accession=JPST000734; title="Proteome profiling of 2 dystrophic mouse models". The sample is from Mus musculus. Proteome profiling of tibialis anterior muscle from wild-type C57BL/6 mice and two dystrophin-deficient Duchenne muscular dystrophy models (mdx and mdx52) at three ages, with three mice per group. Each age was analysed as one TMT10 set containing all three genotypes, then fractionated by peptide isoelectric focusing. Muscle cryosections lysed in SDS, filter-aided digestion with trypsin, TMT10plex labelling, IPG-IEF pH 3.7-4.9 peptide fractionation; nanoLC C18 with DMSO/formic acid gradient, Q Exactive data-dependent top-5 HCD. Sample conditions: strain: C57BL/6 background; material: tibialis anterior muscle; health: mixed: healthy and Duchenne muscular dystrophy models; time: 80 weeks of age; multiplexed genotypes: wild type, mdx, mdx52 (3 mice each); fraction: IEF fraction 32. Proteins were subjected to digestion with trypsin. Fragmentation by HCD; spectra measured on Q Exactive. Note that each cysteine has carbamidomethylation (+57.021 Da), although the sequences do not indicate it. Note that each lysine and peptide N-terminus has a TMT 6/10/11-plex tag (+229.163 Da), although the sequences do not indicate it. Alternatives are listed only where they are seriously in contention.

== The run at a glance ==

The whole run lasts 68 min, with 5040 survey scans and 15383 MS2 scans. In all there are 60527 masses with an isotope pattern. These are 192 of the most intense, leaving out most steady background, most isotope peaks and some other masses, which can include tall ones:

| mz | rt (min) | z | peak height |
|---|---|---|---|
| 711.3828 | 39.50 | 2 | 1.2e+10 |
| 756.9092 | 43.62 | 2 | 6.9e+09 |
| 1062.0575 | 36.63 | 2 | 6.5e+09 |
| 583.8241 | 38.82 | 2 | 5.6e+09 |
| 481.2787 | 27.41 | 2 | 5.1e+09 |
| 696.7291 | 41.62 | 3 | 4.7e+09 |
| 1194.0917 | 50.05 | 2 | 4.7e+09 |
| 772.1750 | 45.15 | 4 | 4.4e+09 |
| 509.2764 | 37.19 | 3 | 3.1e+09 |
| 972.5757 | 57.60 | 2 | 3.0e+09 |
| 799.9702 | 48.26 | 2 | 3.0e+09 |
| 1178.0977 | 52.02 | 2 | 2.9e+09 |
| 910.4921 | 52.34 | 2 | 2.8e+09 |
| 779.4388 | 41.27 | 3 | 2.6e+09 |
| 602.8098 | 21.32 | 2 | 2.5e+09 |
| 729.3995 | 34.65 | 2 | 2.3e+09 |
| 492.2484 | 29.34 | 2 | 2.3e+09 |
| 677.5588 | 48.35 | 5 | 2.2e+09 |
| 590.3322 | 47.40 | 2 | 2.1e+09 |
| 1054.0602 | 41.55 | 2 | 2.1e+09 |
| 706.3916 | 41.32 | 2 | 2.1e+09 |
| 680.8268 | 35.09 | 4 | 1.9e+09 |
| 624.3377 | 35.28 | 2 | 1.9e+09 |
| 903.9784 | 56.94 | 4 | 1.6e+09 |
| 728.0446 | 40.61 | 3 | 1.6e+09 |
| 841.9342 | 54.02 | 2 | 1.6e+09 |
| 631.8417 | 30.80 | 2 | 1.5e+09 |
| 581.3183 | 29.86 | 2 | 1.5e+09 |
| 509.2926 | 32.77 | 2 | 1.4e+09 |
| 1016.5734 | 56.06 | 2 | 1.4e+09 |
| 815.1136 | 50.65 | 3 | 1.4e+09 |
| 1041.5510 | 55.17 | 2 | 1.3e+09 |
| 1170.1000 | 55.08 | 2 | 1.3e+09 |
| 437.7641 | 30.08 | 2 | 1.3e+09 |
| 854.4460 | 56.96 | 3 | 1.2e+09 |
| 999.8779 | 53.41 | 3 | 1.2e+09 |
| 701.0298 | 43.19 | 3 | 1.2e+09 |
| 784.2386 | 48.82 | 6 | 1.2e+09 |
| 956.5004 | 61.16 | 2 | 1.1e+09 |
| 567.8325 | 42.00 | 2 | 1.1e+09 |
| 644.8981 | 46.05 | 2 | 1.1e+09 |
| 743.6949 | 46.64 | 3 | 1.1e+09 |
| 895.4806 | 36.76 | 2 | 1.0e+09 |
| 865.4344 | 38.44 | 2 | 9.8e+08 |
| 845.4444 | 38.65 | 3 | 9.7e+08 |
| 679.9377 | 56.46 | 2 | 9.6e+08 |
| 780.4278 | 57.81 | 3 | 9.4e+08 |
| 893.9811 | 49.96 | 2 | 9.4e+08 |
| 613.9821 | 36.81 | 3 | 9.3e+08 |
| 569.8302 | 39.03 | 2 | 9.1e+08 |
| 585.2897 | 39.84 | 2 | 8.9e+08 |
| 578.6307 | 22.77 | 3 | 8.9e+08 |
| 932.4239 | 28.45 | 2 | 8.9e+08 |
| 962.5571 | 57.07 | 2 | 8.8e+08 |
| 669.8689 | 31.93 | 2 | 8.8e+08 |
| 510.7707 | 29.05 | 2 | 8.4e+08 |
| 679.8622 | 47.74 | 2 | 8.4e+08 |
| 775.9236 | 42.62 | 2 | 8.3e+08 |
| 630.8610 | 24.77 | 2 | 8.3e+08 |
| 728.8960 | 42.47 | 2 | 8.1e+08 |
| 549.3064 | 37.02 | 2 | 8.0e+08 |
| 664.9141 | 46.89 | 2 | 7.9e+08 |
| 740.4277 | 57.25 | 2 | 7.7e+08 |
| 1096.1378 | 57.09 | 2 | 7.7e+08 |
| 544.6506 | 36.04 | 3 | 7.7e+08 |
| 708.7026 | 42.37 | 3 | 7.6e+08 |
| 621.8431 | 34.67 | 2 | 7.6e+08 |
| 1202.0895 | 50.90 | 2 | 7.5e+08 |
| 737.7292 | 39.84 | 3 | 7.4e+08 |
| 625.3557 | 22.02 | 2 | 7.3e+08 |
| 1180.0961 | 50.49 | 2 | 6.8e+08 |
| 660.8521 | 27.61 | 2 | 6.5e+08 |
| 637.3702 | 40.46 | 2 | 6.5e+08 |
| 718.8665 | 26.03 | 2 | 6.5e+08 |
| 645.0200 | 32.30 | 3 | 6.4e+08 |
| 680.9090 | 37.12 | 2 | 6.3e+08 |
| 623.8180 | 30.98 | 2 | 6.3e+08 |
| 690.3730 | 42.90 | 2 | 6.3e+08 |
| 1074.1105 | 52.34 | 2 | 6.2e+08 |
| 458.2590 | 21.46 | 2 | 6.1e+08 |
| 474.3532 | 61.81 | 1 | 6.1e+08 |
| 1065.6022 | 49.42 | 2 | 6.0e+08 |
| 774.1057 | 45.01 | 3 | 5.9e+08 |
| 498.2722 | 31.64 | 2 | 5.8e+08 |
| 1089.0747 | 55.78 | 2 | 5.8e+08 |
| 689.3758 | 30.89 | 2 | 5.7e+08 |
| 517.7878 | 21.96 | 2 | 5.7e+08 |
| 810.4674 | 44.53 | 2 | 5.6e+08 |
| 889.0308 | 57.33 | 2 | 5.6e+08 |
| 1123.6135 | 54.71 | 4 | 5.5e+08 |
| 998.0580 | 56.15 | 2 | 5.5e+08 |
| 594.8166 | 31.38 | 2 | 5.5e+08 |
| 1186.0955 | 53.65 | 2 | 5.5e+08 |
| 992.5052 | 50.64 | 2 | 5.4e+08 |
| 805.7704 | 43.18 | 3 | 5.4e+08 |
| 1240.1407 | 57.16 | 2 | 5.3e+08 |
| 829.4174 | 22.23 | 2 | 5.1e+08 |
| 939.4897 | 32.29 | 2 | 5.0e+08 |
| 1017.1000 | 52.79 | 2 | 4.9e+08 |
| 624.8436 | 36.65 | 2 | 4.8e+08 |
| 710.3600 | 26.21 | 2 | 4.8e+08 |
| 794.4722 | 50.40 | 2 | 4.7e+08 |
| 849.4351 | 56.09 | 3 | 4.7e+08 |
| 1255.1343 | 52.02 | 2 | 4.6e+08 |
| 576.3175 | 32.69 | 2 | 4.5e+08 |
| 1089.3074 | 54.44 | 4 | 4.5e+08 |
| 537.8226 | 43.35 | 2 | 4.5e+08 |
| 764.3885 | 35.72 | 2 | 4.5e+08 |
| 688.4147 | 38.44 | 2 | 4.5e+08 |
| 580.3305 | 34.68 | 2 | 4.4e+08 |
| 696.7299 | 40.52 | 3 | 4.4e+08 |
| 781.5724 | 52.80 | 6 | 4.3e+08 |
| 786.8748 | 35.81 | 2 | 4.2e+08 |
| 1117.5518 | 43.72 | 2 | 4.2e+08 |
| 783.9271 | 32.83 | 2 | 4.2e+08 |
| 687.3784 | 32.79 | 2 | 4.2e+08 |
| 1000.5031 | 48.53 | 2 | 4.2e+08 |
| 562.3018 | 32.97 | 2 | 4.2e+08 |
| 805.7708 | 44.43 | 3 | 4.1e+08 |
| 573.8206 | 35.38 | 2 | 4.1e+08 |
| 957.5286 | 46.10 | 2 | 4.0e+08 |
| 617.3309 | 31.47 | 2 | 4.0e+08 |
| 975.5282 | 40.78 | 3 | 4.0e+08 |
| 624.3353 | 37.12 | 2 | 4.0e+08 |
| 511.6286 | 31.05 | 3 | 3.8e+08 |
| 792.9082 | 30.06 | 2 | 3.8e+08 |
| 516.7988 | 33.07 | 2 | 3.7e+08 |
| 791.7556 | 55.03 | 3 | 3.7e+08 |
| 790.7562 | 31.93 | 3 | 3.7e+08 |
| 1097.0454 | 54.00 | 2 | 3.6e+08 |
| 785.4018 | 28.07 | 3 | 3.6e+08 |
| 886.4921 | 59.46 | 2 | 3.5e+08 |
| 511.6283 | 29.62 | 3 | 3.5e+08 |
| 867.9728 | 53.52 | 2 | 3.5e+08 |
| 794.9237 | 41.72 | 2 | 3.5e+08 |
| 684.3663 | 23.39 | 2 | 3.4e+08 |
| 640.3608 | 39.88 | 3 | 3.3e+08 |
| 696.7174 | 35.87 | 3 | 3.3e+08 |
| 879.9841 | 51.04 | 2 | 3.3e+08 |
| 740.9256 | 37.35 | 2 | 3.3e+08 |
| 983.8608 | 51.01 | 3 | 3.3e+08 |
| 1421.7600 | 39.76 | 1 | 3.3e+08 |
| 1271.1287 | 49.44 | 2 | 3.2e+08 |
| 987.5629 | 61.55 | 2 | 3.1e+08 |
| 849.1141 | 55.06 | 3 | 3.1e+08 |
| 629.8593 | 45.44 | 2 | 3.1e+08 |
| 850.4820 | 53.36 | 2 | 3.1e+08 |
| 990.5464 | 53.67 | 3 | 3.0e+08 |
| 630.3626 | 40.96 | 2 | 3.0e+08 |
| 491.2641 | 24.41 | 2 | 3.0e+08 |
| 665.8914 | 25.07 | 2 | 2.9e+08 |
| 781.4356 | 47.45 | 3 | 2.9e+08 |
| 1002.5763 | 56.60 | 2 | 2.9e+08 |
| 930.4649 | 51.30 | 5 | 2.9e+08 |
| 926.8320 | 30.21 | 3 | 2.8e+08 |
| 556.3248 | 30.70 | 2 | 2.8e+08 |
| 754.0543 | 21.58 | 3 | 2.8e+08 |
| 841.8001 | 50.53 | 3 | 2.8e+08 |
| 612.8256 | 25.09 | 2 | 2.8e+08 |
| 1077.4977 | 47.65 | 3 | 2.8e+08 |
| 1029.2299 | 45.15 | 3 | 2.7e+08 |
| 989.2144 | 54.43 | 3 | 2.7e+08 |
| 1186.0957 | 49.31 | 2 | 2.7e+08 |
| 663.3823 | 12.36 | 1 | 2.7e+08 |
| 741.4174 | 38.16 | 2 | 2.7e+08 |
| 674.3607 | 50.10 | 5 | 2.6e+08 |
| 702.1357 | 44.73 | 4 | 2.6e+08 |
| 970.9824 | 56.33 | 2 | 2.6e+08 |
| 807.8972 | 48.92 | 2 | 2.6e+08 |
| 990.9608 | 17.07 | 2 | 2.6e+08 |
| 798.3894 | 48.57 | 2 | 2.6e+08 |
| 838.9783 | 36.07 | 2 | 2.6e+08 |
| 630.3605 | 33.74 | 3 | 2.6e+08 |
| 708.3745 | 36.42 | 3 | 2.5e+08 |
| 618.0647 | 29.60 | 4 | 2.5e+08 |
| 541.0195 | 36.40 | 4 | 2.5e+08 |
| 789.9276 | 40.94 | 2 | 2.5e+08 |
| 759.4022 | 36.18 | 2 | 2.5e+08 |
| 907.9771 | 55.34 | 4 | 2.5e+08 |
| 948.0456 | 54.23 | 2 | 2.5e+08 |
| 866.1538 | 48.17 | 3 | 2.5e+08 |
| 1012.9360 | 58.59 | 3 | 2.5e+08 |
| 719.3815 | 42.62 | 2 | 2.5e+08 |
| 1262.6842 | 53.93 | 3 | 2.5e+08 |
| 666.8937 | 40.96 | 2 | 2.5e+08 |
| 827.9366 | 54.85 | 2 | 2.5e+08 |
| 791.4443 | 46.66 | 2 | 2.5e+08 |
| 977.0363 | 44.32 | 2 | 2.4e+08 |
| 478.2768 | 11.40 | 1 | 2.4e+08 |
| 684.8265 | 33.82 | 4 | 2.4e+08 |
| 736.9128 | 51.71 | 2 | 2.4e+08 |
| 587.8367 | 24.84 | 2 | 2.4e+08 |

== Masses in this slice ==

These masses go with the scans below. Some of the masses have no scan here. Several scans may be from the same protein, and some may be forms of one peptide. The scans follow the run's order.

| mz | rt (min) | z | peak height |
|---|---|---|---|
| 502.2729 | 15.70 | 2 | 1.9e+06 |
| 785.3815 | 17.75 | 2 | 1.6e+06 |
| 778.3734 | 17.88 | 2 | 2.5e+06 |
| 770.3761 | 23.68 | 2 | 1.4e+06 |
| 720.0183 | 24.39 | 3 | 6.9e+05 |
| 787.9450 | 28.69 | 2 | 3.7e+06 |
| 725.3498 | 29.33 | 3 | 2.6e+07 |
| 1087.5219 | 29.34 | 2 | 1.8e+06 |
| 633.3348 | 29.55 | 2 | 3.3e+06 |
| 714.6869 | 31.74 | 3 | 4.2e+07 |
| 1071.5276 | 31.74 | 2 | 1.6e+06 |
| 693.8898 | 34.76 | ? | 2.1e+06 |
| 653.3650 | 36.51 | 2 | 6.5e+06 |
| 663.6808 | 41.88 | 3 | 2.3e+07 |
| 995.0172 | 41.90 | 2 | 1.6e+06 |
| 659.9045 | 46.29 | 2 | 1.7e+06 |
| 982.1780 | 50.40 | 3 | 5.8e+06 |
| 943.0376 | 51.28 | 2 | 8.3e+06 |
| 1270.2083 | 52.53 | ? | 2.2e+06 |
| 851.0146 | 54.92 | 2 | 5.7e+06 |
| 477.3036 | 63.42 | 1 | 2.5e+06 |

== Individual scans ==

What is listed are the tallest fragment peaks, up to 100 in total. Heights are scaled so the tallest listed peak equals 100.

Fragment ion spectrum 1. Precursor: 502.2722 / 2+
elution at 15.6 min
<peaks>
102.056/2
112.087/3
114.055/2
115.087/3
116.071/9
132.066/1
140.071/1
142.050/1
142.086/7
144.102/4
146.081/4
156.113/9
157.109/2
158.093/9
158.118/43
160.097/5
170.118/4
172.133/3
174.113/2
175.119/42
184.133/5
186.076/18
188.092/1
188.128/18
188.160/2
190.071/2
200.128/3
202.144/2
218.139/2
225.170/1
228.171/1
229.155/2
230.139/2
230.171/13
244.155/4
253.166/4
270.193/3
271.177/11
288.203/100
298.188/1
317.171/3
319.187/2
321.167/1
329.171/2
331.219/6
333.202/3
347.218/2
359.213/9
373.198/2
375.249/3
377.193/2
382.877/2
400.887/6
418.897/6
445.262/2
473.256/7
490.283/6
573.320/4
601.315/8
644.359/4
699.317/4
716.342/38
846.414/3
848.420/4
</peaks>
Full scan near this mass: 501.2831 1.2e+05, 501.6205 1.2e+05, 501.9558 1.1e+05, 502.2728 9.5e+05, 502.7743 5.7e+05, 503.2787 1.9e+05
Best match: EGGENIR [30%]
Ion assignments: 288.203 -> y2, 175.119 -> y1, 716.342 -> b5, 230.171 -> cleaved tag, 271.177 -> y2-NH3, 359.213 -> b1, 158.093 -> y1-NH3, 473.256 -> b3, 331.219 -> a1, 699.317 -> b5-NH3, 112.087 -> imm R-NH3, 270.193 -> y2-H2O, 102.056 -> imm E, 157.109 -> y1-H2O, 445.262 -> a3

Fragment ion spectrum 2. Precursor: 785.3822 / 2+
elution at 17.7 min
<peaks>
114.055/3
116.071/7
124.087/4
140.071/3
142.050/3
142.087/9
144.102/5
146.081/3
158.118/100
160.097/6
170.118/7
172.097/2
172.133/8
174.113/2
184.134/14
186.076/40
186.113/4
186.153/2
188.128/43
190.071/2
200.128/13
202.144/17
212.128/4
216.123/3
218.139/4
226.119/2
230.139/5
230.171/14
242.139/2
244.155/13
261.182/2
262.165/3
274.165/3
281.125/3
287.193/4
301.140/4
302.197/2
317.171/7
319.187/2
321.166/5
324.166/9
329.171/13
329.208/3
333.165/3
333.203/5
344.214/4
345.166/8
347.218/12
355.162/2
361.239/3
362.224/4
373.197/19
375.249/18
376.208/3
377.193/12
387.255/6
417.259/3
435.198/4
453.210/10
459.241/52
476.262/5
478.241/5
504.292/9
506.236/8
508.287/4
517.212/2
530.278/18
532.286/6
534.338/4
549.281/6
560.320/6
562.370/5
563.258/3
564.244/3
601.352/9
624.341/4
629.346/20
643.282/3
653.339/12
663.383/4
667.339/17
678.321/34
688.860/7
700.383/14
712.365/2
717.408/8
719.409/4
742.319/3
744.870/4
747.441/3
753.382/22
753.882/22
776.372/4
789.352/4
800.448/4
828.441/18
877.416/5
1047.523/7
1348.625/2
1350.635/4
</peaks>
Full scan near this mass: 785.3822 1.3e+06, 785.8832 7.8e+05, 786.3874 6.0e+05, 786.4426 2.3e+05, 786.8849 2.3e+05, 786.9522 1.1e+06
Best match: GGDAVAQPQE[Methyl]H[Oxidation]AM [45%]; alternatively GGDAVAQPQE[Methyl]HAM[Oxidation] [30%]; alternatively GGDAVAQP[Oxidation]QE[Methyl]HAM [15%]
Positional isomers that this scan does not fully resolve.
Ion assignments for the first candidate: 459.241 -> b3, 629.346 -> b5, 828.441 -> b7, 530.278 -> b4, 700.383 -> b6, 230.171 -> cleaved tag, 601.352 -> a5, 800.448 -> a7, 344.214 -> b2, 287.193 -> b1, 776.372 -> precursor-H2O(2+), 742.319 -> y6, 517.212 -> y4

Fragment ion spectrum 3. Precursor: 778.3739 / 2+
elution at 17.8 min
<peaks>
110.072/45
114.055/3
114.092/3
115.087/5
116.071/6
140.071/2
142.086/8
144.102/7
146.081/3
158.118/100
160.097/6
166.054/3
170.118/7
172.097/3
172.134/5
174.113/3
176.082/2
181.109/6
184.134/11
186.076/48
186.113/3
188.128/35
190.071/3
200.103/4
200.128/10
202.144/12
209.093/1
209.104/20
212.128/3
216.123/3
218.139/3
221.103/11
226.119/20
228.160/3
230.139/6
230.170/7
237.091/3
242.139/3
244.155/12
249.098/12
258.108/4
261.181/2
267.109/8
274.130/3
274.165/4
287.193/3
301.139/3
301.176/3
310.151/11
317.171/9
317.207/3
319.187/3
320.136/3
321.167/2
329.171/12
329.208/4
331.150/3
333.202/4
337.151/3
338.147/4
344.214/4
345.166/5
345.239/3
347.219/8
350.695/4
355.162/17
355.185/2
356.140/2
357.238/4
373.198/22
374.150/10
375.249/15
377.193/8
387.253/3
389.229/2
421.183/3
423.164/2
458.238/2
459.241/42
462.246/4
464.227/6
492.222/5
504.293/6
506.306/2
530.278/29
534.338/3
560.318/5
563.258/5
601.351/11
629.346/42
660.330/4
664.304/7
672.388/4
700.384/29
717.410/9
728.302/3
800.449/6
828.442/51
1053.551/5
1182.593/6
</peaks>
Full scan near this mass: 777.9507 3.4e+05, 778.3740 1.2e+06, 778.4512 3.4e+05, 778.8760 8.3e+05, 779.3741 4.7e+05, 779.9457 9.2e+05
Best match: GGDAVAQPQEHAM[Oxidation] [99%]
Ion assignments: 828.442 -> b7, 110.072 -> imm H, 459.241 -> b3, 629.346 -> b5, 530.278 -> b4, 700.384 -> b6, 355.162 -> int(PQE), 601.351 -> a5, 310.151 -> y3-CH4SO, 374.150 -> y3, 230.170 -> cleaved tag, 664.304 -> y6-CH4SO, 800.449 -> a7, 1182.593 -> b10, 492.222 -> int(PQEH), 563.258 -> int(PQEHA), 1053.551 -> b9, 660.330 -> b11(2+), 338.147 -> int(EHA), 672.388 -> a6, 344.214 -> b2, 337.151 -> int(PQE-H2O), 728.302 -> y6, 287.193 -> b1, 237.091 -> y2, 320.136 -> int(EHA-H2O), 166.054 -> y1, 356.140 -> y6-NH3(2+)

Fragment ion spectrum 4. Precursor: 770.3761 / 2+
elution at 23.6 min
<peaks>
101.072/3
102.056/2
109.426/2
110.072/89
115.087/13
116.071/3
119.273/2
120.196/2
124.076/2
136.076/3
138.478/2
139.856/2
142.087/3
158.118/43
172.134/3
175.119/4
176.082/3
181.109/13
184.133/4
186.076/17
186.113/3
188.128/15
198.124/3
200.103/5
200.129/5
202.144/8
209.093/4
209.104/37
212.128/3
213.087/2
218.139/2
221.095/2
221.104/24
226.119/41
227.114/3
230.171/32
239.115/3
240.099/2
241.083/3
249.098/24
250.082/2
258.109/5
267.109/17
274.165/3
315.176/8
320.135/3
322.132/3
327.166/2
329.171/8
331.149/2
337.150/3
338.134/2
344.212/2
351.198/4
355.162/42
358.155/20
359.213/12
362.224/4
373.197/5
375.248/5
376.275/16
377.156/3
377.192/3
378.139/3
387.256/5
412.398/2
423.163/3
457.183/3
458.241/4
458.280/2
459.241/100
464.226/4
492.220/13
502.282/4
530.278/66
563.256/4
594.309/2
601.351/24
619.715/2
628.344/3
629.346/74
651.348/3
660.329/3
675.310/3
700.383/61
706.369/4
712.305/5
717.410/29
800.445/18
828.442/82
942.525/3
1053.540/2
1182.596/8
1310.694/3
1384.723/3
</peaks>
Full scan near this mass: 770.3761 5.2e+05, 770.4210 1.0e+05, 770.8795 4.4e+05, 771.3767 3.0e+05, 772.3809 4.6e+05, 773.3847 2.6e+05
Relative to scan 3, the neutral mass is about 16.00 Da lighter. Recurring here: that scan's b2, b3, b4, b5, b6, b7, b10 and b11(2+). Shifted by that mass: that scan's y2 to 221.095, y3 to 358.155, y6 to 712.305.
Best match: GGDAVAQPQEHAM [99%]
Ion assignments: 459.241 -> b3, 110.072 -> imm H, 828.442 -> b7, 629.346 -> b5, 530.278 -> b4, 700.383 -> b6, 355.162 -> int(PQE), 226.119 -> int(QP), 209.104 -> int(HA), 230.171 -> cleaved tag, 601.351 -> a5, 249.098 -> int(EH-H2O), 358.155 -> y3, 800.445 -> a7, 267.109 -> int(EH), 181.109 -> int(HA-CO), 492.220 -> int(PQEH), 1182.596 -> b10, 258.109 -> int(QE), 200.103 -> int(AQ), 712.305 -> y6, 563.256 -> int(PQEHA), 502.282 -> a4, 660.329 -> b11(2+), 101.072 -> imm Q, 239.115 -> int(EH-CO), 198.124 -> int(QP-CO), 337.150 -> int(PQE-H2O), 344.212 -> b2, 240.099 -> int(QE-H2O), 102.056 -> imm E, 221.095 -> y2

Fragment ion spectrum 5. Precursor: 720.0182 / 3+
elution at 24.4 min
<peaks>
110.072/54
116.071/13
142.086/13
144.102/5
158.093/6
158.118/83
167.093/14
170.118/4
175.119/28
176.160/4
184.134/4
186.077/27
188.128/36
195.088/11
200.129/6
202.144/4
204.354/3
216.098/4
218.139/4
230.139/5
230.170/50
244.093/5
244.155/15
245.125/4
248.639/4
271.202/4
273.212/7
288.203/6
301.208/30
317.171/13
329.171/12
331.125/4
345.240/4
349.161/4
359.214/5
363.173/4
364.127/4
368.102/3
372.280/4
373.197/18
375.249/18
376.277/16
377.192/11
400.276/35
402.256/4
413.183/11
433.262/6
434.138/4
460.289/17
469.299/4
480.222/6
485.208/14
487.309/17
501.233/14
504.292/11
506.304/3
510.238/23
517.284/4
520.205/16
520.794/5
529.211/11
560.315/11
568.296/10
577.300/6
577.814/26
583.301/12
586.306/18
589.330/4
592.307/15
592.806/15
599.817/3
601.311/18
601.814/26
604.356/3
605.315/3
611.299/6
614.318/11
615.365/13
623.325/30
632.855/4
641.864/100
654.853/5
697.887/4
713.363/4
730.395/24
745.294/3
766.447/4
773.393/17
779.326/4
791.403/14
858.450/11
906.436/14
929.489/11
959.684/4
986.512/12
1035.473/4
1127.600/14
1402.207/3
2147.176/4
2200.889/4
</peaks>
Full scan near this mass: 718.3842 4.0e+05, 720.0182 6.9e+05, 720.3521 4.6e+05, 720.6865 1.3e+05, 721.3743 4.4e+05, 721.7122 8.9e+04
Best match: AVSQDQAGHEDW[Oxidation]EVVSR [75%]
Ion assignments: 110.072 -> imm H, 230.170 -> cleaved tag, 400.276 -> b2, 301.208 -> b1, 175.119 -> y1, 730.395 -> b5, 773.393 -> y6-H2O, 460.289 -> y4, 487.309 -> b3, 906.436 -> y7, 791.403 -> y6, 615.365 -> b4, 986.512 -> b8, 858.450 -> b6, 929.489 -> b7, 273.212 -> a1, 158.093 -> y1-NH3, 372.280 -> a2, 1035.473 -> y8, 713.363 -> b5-NH3, 245.125 -> y2-NH3, 331.125 -> int(SQD), 469.299 -> b3-H2O, 589.330 -> y5

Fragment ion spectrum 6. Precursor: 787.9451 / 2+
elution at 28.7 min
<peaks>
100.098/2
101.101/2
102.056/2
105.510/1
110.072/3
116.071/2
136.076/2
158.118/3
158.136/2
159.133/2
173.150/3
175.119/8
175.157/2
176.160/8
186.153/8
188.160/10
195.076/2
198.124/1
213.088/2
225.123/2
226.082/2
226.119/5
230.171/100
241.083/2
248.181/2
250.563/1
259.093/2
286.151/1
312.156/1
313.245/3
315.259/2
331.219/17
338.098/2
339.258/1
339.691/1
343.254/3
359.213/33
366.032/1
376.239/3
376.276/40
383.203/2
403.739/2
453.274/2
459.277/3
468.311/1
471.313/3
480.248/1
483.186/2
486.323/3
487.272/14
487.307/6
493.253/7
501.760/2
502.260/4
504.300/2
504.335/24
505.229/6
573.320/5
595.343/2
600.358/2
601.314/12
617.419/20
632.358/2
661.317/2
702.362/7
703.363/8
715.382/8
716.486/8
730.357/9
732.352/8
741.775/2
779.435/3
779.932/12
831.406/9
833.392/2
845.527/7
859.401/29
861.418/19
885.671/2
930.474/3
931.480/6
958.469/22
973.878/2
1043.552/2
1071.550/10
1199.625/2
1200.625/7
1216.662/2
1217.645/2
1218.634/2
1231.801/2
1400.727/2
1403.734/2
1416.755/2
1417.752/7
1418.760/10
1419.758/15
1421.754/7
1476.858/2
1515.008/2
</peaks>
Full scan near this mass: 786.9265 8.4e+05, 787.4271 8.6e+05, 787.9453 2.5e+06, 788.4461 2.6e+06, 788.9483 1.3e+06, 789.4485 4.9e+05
Best match: EQNEEVIQK [99%]
Ion assignments: 230.171 -> cleaved tag, 376.276 -> y1, 359.213 -> b1, 859.401 -> b5, 504.335 -> y2, 958.469 -> b6, 617.419 -> y3, 331.219 -> a1, 487.272 -> b2, 601.314 -> b3, 1071.550 -> b7, 730.357 -> b4, 831.406 -> a5, 716.486 -> y4, 845.527 -> y5, 702.362 -> a4, 487.307 -> y2-NH3, 573.320 -> a3, 930.474 -> a6, 459.277 -> a2, 486.323 -> y2-H2O, 779.435 -> precursor-NH3(2+), 241.083 -> int(EE-H2O), 1043.552 -> a7, 102.056 -> imm E, 259.093 -> int(EE)

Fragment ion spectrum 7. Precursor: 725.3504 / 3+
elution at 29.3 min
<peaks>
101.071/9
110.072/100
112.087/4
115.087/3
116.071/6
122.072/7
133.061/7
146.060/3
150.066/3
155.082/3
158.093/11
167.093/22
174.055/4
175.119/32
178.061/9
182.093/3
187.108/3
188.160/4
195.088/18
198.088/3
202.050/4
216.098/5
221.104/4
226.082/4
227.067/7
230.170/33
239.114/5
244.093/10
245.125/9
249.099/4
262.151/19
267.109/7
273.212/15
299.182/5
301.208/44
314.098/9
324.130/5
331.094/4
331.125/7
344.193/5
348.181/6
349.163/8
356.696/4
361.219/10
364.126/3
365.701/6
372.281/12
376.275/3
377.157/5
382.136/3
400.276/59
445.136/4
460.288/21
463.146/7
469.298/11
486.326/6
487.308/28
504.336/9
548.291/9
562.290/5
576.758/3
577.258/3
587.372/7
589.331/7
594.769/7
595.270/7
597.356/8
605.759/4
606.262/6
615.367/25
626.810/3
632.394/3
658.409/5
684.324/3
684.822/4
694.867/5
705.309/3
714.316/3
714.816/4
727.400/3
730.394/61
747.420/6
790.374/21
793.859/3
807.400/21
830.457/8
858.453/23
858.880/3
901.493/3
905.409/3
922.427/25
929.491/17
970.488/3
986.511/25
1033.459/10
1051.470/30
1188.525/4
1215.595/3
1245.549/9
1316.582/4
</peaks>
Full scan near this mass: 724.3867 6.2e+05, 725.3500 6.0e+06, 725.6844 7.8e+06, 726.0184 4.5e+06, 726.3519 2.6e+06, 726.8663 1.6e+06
Best match: AVSQDQAGHEDW[Dioxidation]EVVSR [90%]
Ion assignments: 110.072 -> imm H, 730.394 -> b5, 400.276 -> b2, 301.208 -> b1, 230.170 -> cleaved tag, 175.119 -> y1, 1051.470 -> y8, 487.308 -> b3, 986.511 -> b8, 615.367 -> b4, 922.427 -> y7, 858.453 -> b6, 167.093 -> int(GH-CO), 790.374 -> y6-NH3, 460.288 -> y4, 807.400 -> y6, 262.151 -> y2, 195.088 -> int(GH), 929.491 -> b7, 273.212 -> a1, 372.281 -> a2, 158.093 -> y1-NH3, 469.298 -> b3-H2O, 244.093 -> int(QD), 361.219 -> y3, 1033.459 -> y8-H2O, 101.071 -> imm Q, 245.125 -> y2-NH3, 1245.549 -> y10, 830.457 -> a6, 597.356 -> b4-H2O, 595.270 -> y9(2+) 13C, 463.146 -> int(EDW[Dioxidation]), 267.109 -> int(HE), 589.331 -> y5, 594.769 -> y9(2+), 587.372 -> a4, 331.125 -> int(SQD), 324.130 -> int(GHE), 344.193 -> y3-NH3, 239.114 -> int(HE-CO), 562.290 -> b9(2+), 216.098 -> int(SQ), 445.136 -> int(EDW[Dioxidation]-H2O), 684.822 -> b11(2+) 13C, 714.816 -> y12-NH3(2+) 13C, 1188.525 -> y9, 1316.582 -> y11, 112.087 -> imm R-NH3, 249.099 -> int(HE-H2O), 684.324 -> b11(2+), 901.493 -> a7, 364.126 -> int(HED-H2O), 626.810 -> b10(2+), 187.108 -> int(VS), 714.316 -> y12-NH3(2+), 382.136 -> int(HED), 198.088 -> int(SQ-H2O), 905.409 -> y7-NH3

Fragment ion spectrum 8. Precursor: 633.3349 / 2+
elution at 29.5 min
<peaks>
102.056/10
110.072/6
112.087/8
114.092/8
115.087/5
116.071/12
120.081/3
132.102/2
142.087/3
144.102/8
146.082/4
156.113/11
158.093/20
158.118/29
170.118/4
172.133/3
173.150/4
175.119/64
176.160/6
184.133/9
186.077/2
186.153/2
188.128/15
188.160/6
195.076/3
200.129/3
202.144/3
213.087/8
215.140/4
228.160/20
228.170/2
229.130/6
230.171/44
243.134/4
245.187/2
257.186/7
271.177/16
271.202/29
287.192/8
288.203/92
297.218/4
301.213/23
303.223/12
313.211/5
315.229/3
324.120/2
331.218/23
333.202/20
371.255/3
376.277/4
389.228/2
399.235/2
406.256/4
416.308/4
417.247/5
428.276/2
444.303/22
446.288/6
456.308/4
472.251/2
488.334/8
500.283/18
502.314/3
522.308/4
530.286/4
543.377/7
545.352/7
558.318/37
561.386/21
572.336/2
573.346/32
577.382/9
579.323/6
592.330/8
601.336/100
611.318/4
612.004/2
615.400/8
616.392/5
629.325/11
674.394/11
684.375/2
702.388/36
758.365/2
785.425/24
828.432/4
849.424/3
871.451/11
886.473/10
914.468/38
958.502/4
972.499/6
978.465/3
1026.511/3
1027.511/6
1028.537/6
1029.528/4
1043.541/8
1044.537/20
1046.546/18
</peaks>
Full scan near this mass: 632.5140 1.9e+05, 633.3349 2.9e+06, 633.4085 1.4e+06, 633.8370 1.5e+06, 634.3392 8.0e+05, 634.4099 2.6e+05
Best match: TLEEM[Oxidation]ELR [99%]
Ion assignments: 601.336 -> precursor-CH4SO(2+), 288.203 -> y2, 175.119 -> y1, 230.171 -> cleaved tag, 914.468 -> b6-CH4SO, 702.388 -> b4, 573.346 -> b3, 785.425 -> b5-CH4SO, 331.218 -> b1, 444.303 -> b2, 158.093 -> y1-NH3, 500.283 -> y4-CH4SO, 271.177 -> y2-NH3, 303.223 -> a1, 674.394 -> a4, 871.451 -> y7-CH4SO, 629.325 -> y5-CH4SO, 102.056 -> imm E, 112.087 -> imm R-NH3, 545.352 -> a3, 417.247 -> y3, 416.308 -> a2, 978.465 -> b6, 849.424 -> b5, 758.365 -> y6-CH4SO, 399.235 -> y3-H2O, 684.375 -> b4-H2O

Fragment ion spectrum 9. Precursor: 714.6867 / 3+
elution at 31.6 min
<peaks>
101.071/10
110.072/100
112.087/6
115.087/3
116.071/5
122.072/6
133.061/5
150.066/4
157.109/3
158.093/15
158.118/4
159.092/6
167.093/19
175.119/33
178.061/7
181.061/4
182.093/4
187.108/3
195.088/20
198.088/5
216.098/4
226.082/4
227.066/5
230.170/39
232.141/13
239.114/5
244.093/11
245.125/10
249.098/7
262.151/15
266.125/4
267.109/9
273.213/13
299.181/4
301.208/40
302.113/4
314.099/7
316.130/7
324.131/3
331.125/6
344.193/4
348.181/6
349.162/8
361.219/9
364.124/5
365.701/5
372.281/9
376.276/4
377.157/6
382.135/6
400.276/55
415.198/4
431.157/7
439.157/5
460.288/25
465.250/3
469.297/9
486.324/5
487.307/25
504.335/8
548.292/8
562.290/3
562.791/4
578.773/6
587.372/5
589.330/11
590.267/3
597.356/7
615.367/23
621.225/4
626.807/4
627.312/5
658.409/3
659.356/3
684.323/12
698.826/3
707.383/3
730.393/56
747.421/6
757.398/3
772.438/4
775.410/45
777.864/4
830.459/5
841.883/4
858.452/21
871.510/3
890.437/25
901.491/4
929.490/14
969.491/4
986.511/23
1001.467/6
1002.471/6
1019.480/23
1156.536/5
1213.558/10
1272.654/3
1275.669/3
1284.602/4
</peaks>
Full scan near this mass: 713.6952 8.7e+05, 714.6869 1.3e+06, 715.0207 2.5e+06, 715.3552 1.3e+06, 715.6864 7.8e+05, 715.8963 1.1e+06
Relative to scan 7, this peptide measures about 31.99 Da lighter. Recurring here: that scan's b9(2+), b10(2+), b11(2+), y1, y2, y3, y4 and y5. Moved by the same mass, divided by the ion's charge: that scan's y6 to 775.410, y7 to 890.437, y8 to 1019.480, y9 to 1156.536, y9(2+) to 578.773.
Best match: AVSQDQAGHEDWEVVSR [99%]
Ion assignments: 110.072 -> imm H, 730.393 -> b5, 400.276 -> b2, 775.410 -> y6, 301.208 -> b1, 230.170 -> cleaved tag, 175.119 -> y1, 890.437 -> y7, 460.288 -> y4, 487.307 -> b3, 1019.480 -> y8, 986.511 -> b8, 615.367 -> b4, 858.452 -> b6, 195.088 -> int(GH), 167.093 -> int(GH-CO), 262.151 -> y2, 158.093 -> y1-NH3, 929.490 -> b7, 273.213 -> a1, 684.323 -> b11(2+), 589.330 -> y5, 244.093 -> int(QD), 101.071 -> imm Q, 245.125 -> y2-NH3, 1213.558 -> y10, 361.219 -> y3, 469.297 -> b3-H2O, 372.281 -> a2, 267.109 -> int(HE), 597.356 -> b4-H2O, 316.130 -> int(WE), 431.157 -> int(EDW), 249.098 -> int(HE-H2O), 1002.471 -> y8-H2O 13C, 159.092 -> imm W, 578.773 -> y9(2+), 1001.467 -> y8-H2O, 112.087 -> imm R-NH3, 331.125 -> int(SQD), 382.135 -> int(HED), 627.312 -> b10(2+) 13C, 239.114 -> int(HE-CO), 587.372 -> a4, 364.124 -> int(HED-H2O), 198.088 -> int(SQ-H2O), 830.459 -> a6, 1156.536 -> y9, 439.157 -> int(GHED), 216.098 -> int(SQ), 415.198 -> int(WEV), 302.113 -> int(DW), 344.193 -> y3-NH3, 266.125 -> int(AGH), 626.807 -> b10(2+), 841.883 -> b13(2+), 901.491 -> a7, 562.791 -> b9(2+) 13C, 969.491 -> b8-NH3, 1284.602 -> y11, 187.108 -> int(VS), 562.290 -> b9(2+), 757.398 -> y6-H2O, 157.109 -> y1-H2O, 324.131 -> int(GHE)

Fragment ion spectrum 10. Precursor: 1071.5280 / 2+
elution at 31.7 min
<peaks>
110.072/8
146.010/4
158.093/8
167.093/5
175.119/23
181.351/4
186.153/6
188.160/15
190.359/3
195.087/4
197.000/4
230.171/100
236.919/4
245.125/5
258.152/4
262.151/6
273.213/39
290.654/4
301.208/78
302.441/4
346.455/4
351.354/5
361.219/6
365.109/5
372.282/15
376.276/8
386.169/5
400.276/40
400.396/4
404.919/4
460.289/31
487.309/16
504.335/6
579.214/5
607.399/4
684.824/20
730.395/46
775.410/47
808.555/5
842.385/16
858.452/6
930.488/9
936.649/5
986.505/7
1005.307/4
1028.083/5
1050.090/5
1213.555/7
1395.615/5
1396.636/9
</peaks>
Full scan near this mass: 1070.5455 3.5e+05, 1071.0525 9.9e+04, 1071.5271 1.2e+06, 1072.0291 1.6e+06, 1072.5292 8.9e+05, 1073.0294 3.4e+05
The same neutral mass as scan 9, in a different charge state and at about the same time. Recurring here: that scan's b6, b8, y1, y2, y3, y4, y6 and y10.
Best match: AVSQDQAGHEDWEVVSR [99%]
Ion assignments: 230.171 -> cleaved tag, 301.208 -> b1, 775.410 -> y6, 730.395 -> b5, 400.276 -> b2, 273.213 -> a1, 460.289 -> y4, 175.119 -> y1, 487.309 -> b3, 372.282 -> a2, 158.093 -> y1-NH3, 110.072 -> imm H, 1213.555 -> y10, 986.505 -> b8, 858.452 -> b6, 262.151 -> y2, 361.219 -> y3, 167.093 -> int(GH-CO), 245.125 -> y2-NH3, 195.087 -> int(GH)

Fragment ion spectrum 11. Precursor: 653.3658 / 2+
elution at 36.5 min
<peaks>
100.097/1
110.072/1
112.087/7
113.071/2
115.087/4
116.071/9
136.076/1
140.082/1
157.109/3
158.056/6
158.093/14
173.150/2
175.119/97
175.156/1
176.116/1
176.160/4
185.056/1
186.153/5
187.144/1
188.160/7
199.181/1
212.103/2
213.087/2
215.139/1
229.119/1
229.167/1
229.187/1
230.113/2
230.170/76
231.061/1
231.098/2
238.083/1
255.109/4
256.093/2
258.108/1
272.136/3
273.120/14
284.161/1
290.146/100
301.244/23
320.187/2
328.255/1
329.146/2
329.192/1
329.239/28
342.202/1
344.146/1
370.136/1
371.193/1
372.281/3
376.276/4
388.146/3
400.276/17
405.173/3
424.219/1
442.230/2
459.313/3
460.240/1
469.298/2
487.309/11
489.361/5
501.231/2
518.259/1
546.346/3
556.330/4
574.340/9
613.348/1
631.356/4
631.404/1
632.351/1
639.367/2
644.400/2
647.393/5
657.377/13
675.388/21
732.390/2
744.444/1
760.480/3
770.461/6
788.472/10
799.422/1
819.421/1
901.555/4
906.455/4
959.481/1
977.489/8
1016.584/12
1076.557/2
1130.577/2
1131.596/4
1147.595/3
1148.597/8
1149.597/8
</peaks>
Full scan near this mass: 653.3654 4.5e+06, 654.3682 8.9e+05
Best match: VASSTLLDDR [99%]
Ion assignments: 290.146 -> y2, 175.119 -> y1, 230.170 -> cleaved tag, 329.239 -> b1, 301.244 -> a1, 675.388 -> b5, 400.276 -> b2, 158.093 -> y1-NH3, 273.120 -> y2-NH3, 657.377 -> b5-H2O, 1016.584 -> b8, 487.309 -> b3, 788.472 -> b6, 574.340 -> b4, 977.489 -> y9, 112.087 -> imm R-NH3, 770.461 -> b6-H2O, 647.393 -> a5, 556.330 -> b4-H2O, 906.455 -> y8, 901.555 -> b7, 405.173 -> y3, 459.313 -> a3, 388.146 -> y3-NH3, 157.109 -> y1-H2O, 272.136 -> y2-H2O, 760.480 -> a6, 546.346 -> a4, 372.281 -> a2, 501.231 -> y4-NH3, 732.390 -> y6, 469.298 -> b3-H2O, 518.259 -> y4, 959.481 -> y9-H2O, 215.139 -> int(TL), 229.119 -> int(LD), 819.421 -> y7, 344.146 -> int(LDD), 187.144 -> int(TL-CO), 342.202 -> int(LLD), 231.061 -> int(DD)

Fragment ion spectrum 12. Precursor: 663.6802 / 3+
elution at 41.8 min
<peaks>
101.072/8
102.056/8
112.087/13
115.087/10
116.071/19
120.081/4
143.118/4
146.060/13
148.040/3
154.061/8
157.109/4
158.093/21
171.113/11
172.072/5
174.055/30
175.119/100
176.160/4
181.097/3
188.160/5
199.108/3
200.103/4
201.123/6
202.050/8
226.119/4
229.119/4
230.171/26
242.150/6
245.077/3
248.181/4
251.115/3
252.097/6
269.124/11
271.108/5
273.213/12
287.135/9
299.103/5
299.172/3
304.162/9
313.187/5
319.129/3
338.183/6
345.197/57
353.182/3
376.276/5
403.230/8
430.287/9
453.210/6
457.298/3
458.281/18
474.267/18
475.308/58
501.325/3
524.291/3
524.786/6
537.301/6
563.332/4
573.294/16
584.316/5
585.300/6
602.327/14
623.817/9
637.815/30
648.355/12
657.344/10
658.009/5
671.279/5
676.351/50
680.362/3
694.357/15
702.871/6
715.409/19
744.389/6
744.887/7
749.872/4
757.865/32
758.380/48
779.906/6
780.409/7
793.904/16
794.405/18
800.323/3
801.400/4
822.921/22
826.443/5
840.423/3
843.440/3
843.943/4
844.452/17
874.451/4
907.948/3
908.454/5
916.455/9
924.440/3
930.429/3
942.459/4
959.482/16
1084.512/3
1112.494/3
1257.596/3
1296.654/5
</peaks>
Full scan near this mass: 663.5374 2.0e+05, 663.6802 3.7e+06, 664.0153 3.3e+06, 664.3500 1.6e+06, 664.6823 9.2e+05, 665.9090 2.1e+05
Best match: DIW[Dioxidation]PTRDEIQAVER [90%]
Ion assignments: 175.119 -> y1, 345.197 -> b1, 676.351 -> b3, 758.380 -> b10(2+), 757.865 -> y12-NH3(2+), 637.815 -> b8(2+), 230.171 -> cleaved tag, 822.921 -> y13(2+), 158.093 -> y1-NH3, 715.409 -> y6, 474.267 -> y4, 458.281 -> b2, 794.405 -> b11(2+) 13C, 844.452 -> y7, 793.904 -> b11(2+), 573.294 -> b7(2+), 959.482 -> y8, 694.357 -> b9(2+), 602.327 -> y5, 112.087 -> imm R-NH3, 648.355 -> a3, 171.113 -> int(AV), 657.344 -> y11(2+), 430.287 -> a2, 287.135 -> y2-NH3, 304.162 -> y2, 101.072 -> imm Q, 403.230 -> y3, 102.056 -> imm E, 585.300 -> y5-NH3, 201.123 -> int(VE-CO), 242.150 -> int(IQ), 313.187 -> int(IQA), 826.443 -> y7-H2O, 658.009 -> precursor-NH3(3+), 584.316 -> y5-H2O, 1296.654 -> y11-NH3, 874.451 -> b5, 143.118 -> int(AV-CO), 843.943 -> b12(2+) 13C, 229.119 -> int(VE), 942.459 -> y8-NH3, 200.103 -> int(QA), 157.109 -> y1-H2O, 749.872 -> b10-NH3(2+), 245.077 -> int(DE), 843.440 -> b12(2+), 199.108 -> int(PT), 181.097 -> int(PT-H2O), 299.172 -> int(QAV), 1257.596 -> b8-NH3

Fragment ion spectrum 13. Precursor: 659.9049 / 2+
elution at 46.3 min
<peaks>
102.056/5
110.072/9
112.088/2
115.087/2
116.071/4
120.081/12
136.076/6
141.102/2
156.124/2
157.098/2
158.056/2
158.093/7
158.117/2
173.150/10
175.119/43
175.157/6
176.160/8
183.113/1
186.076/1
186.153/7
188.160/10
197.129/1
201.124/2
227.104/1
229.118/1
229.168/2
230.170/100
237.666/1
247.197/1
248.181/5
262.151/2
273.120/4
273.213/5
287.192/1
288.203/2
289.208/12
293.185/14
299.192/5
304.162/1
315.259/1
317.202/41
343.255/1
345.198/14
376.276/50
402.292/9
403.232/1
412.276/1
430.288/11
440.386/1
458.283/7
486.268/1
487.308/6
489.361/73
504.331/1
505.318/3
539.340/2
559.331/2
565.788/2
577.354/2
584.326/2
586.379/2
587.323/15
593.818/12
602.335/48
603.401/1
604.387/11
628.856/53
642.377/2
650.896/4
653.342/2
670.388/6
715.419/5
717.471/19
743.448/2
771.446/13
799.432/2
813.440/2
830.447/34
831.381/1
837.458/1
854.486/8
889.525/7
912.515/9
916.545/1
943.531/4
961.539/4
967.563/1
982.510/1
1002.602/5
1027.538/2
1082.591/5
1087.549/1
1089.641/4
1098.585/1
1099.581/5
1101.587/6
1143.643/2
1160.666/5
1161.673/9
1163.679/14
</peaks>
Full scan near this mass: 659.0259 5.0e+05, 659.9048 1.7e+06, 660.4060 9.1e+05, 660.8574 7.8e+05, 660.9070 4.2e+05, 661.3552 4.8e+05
Best match: SIGDLDLK [99%]
Ion assignments: 230.170 -> cleaved tag, 489.361 -> y2, 376.276 -> y1, 602.335 -> b4, 317.202 -> b1, 830.447 -> b6, 717.471 -> y4, 289.208 -> a1, 430.288 -> b2, 604.387 -> y3, 402.292 -> a2, 889.525 -> y6, 487.308 -> b3, 1002.602 -> y7, 715.419 -> b5, 943.531 -> b7, 650.896 -> precursor-H2O(2+), 586.379 -> y3-H2O, 584.326 -> b4-H2O, 412.276 -> b2-H2O

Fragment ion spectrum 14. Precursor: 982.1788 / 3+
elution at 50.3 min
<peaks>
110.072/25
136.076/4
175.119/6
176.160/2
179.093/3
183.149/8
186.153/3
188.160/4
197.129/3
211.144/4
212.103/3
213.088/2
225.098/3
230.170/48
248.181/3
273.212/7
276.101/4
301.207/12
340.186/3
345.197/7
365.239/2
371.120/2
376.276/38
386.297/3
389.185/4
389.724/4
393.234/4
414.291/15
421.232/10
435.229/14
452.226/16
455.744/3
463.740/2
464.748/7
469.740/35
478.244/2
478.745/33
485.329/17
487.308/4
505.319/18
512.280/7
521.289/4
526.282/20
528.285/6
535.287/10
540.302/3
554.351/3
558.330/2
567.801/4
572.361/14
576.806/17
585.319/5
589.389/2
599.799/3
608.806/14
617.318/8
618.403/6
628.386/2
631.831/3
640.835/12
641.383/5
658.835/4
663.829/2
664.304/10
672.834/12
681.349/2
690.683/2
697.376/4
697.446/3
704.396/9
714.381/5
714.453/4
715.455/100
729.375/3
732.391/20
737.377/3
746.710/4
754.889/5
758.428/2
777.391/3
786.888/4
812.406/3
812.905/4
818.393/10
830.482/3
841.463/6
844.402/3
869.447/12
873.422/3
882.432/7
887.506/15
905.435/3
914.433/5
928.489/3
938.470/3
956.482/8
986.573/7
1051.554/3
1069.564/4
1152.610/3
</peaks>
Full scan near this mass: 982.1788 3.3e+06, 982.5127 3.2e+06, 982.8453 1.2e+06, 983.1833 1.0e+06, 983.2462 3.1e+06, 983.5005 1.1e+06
Best match: ALASCHSLM[Oxidation]QLDDGTLVGDPLEK [99%]
Ion assignments: 715.455 -> y4, 230.170 -> cleaved tag, 376.276 -> y1, 469.740 -> b7-H2O(2+), 478.745 -> b7(2+), 110.072 -> imm H, 526.282 -> b8-H2O(2+), 732.391 -> b5, 505.319 -> y2, 485.329 -> b3, 887.506 -> y6, 414.291 -> b2, 608.806 -> b9(2+), 572.361 -> b4, 435.229 -> b6(2+), 672.834 -> b10(2+), 869.447 -> b6, 301.207 -> b1, 535.287 -> b8(2+), 704.396 -> a5, 183.149 -> int(PL-CO), 956.482 -> b7, 273.212 -> a1, 986.573 -> y7, 618.403 -> y3, 714.381 -> b5-H2O, 914.433 -> b15-H2O(2+), 276.101 -> int(M[Oxidation]Q), 786.888 -> b12(2+), 1069.564 -> b8, 487.308 -> y2-H2O, 211.144 -> int(PL), 389.185 -> int(LM[Oxidation]Q), 554.351 -> b4-H2O, 729.375 -> b11(2+), 225.098 -> int(HS), 830.482 -> y5, 1051.554 -> b8-H2O, 928.489 -> a7, 599.799 -> b9-H2O(2+), 1152.610 -> b9-CH4SO, 697.446 -> y4-H2O, 386.297 -> a2, 340.186 -> int(PLE), 844.402 -> b13(2+), 213.088 -> int(DP), 663.829 -> b10-H2O(2+)

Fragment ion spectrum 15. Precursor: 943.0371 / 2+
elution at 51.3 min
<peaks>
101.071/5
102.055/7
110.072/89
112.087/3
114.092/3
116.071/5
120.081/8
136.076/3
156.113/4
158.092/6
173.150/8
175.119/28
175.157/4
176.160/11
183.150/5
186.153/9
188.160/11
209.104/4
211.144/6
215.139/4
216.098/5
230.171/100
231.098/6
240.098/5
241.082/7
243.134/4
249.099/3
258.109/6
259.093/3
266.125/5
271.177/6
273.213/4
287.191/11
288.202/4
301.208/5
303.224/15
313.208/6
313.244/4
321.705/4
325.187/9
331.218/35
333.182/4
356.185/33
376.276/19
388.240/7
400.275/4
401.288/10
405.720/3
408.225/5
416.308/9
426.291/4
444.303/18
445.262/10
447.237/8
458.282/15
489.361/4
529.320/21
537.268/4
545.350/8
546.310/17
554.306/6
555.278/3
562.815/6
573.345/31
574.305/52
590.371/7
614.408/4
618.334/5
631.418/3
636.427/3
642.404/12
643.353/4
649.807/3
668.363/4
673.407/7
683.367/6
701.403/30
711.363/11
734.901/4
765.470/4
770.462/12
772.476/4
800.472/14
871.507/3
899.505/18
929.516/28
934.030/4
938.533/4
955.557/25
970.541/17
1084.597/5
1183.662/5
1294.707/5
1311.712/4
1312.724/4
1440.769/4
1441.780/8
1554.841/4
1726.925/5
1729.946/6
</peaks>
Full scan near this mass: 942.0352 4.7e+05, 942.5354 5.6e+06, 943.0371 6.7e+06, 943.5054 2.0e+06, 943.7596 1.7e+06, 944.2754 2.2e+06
Best match: TLEQVEPLNTEILR as its M+1 isotope [99%]
Ion assignments: 230.171 -> cleaved tag, 331.218 -> b1, 573.345 -> b3, 701.403 -> b4, 929.516 -> b6, 175.119 -> y1, 955.557 -> y8, 444.303 -> b2, 303.224 -> a1, 800.472 -> b5, 401.288 -> y3, 416.308 -> a2, 325.187 -> int(PLN), 545.350 -> a3, 1441.780 -> y12 13C, 673.407 -> a4, 102.055 -> imm E, 158.092 -> y1-NH3, 271.177 -> y2-NH3, 101.071 -> imm Q, 1294.707 -> y11-NH3, 1183.662 -> y10, 1084.597 -> y9, 426.291 -> b2-H2O, 668.363 -> int(PLNTEI), 934.030 -> precursor-NH3(2+), 288.202 -> y2, 938.533 -> y8-NH3, 1440.769 -> y12, 772.476 -> a5, 112.087 -> imm R-NH3, 555.278 -> int(PLNTE)

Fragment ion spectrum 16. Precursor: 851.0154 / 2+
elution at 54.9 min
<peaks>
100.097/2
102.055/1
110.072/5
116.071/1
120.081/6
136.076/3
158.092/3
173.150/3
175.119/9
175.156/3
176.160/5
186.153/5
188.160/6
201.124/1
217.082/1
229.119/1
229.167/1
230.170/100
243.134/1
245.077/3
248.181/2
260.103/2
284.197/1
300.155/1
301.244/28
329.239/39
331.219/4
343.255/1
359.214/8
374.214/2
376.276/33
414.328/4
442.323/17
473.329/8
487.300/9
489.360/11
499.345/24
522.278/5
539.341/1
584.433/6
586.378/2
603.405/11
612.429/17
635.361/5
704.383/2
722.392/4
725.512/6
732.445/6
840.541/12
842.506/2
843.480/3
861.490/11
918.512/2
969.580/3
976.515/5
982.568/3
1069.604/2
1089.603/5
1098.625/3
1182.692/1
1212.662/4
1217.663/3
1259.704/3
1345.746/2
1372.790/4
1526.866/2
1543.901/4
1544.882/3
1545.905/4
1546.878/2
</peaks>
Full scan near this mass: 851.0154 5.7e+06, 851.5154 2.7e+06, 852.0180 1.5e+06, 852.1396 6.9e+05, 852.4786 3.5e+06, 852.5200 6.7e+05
Best match: VLGLLDEENIK [99%]
Ion assignments: 230.170 -> cleaved tag, 329.239 -> b1, 376.276 -> y1, 301.244 -> a1, 499.345 -> b3, 442.323 -> b2, 612.429 -> b4, 840.541 -> b6, 603.405 -> y3, 861.490 -> y5, 489.360 -> y2, 584.433 -> a4, 732.445 -> y4, 725.512 -> b5, 1089.603 -> y7, 976.515 -> y6, 1372.790 -> y10, 1212.662 -> b9, 414.328 -> a2, 969.580 -> b7, 1098.625 -> b8, 1259.704 -> y9, 245.077 -> int(DE), 843.480 -> y5-H2O, 586.378 -> y3-NH3, 842.506 -> precursor-NH3(2+), 284.197 -> int(LGL), 201.124 -> int(LD-CO), 217.082 -> int(DE-CO), 102.055 -> imm E, 229.119 -> int(LD)

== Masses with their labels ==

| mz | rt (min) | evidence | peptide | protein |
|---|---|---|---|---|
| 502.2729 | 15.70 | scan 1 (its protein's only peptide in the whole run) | EGGENIR (only a guess) | Wwp2, if the peptide is right (rests on one peptide) |
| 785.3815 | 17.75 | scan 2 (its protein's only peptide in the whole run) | GGDAVAQPQE[Methyl]H[Oxidation]AM (site uncertain) | Cacnb1 (or a close relative) (rests on one peptide) |
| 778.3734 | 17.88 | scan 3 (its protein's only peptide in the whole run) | GGDAVAQPQEHAM[Oxidation] | Cacnb1 (or a close relative) (rests on one peptide) |
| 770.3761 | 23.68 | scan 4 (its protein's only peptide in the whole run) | GGDAVAQPQEHAM | Cacnb1 (or a close relative) (rests on one peptide) |
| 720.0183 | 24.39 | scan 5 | AVSQDQAGHEDW[Oxidation]EVVSR (uncertain) | Stbd1, if the peptide is right |
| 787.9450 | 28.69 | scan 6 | EQNEEVIQK | Limch1 |
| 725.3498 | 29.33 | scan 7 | AVSQDQAGHEDW[Dioxidation]EVVSR | Stbd1 |
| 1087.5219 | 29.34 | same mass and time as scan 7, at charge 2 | AVSQDQAGHEDW[Dioxidation]EVVSR | Stbd1 |
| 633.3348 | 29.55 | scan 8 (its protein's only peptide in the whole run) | TLEEM[Oxidation]ELR | Erc2 (or a close relative) (rests on one peptide) |
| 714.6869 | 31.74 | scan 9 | AVSQDQAGHEDWEVVSR | Stbd1 |
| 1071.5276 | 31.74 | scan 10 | AVSQDQAGHEDWEVVSR | Stbd1 |
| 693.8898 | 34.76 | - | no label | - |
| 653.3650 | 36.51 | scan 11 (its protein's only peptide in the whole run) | VASSTLLDDR | Uso1 (rests on one peptide) |
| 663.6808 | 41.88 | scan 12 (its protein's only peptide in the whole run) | DIW[Dioxidation]PTRDEIQAVER | Aco1 (rests on one peptide) |
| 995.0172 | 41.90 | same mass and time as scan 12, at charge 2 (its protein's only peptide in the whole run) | DIW[Dioxidation]PTRDEIQAVER | Aco1 (rests on one peptide) |
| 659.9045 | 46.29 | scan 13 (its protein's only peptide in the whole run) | SIGDLDLK | Ppm1k (rests on one peptide) |
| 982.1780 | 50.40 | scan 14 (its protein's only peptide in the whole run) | ALASCHSLM[Oxidation]QLDDGTLVGDPLEK | Atp13a1 (rests on one peptide) |
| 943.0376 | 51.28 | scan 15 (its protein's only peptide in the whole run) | TLEQVEPLNTEILR as its M+1 isotope | Abca8b (rests on one peptide) |
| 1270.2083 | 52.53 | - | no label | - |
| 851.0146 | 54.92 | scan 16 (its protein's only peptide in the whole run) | VLGLLDEENIK | Abca8b (rests on one peptide) |
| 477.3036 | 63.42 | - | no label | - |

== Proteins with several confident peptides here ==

- Scans 15 and 16: 2 peptides of ABC-type organic anion transporter ABCA8B (Abca8b, Q8K440). These scans cover residues 104-114 and 1519-1532 of its 1620 residues.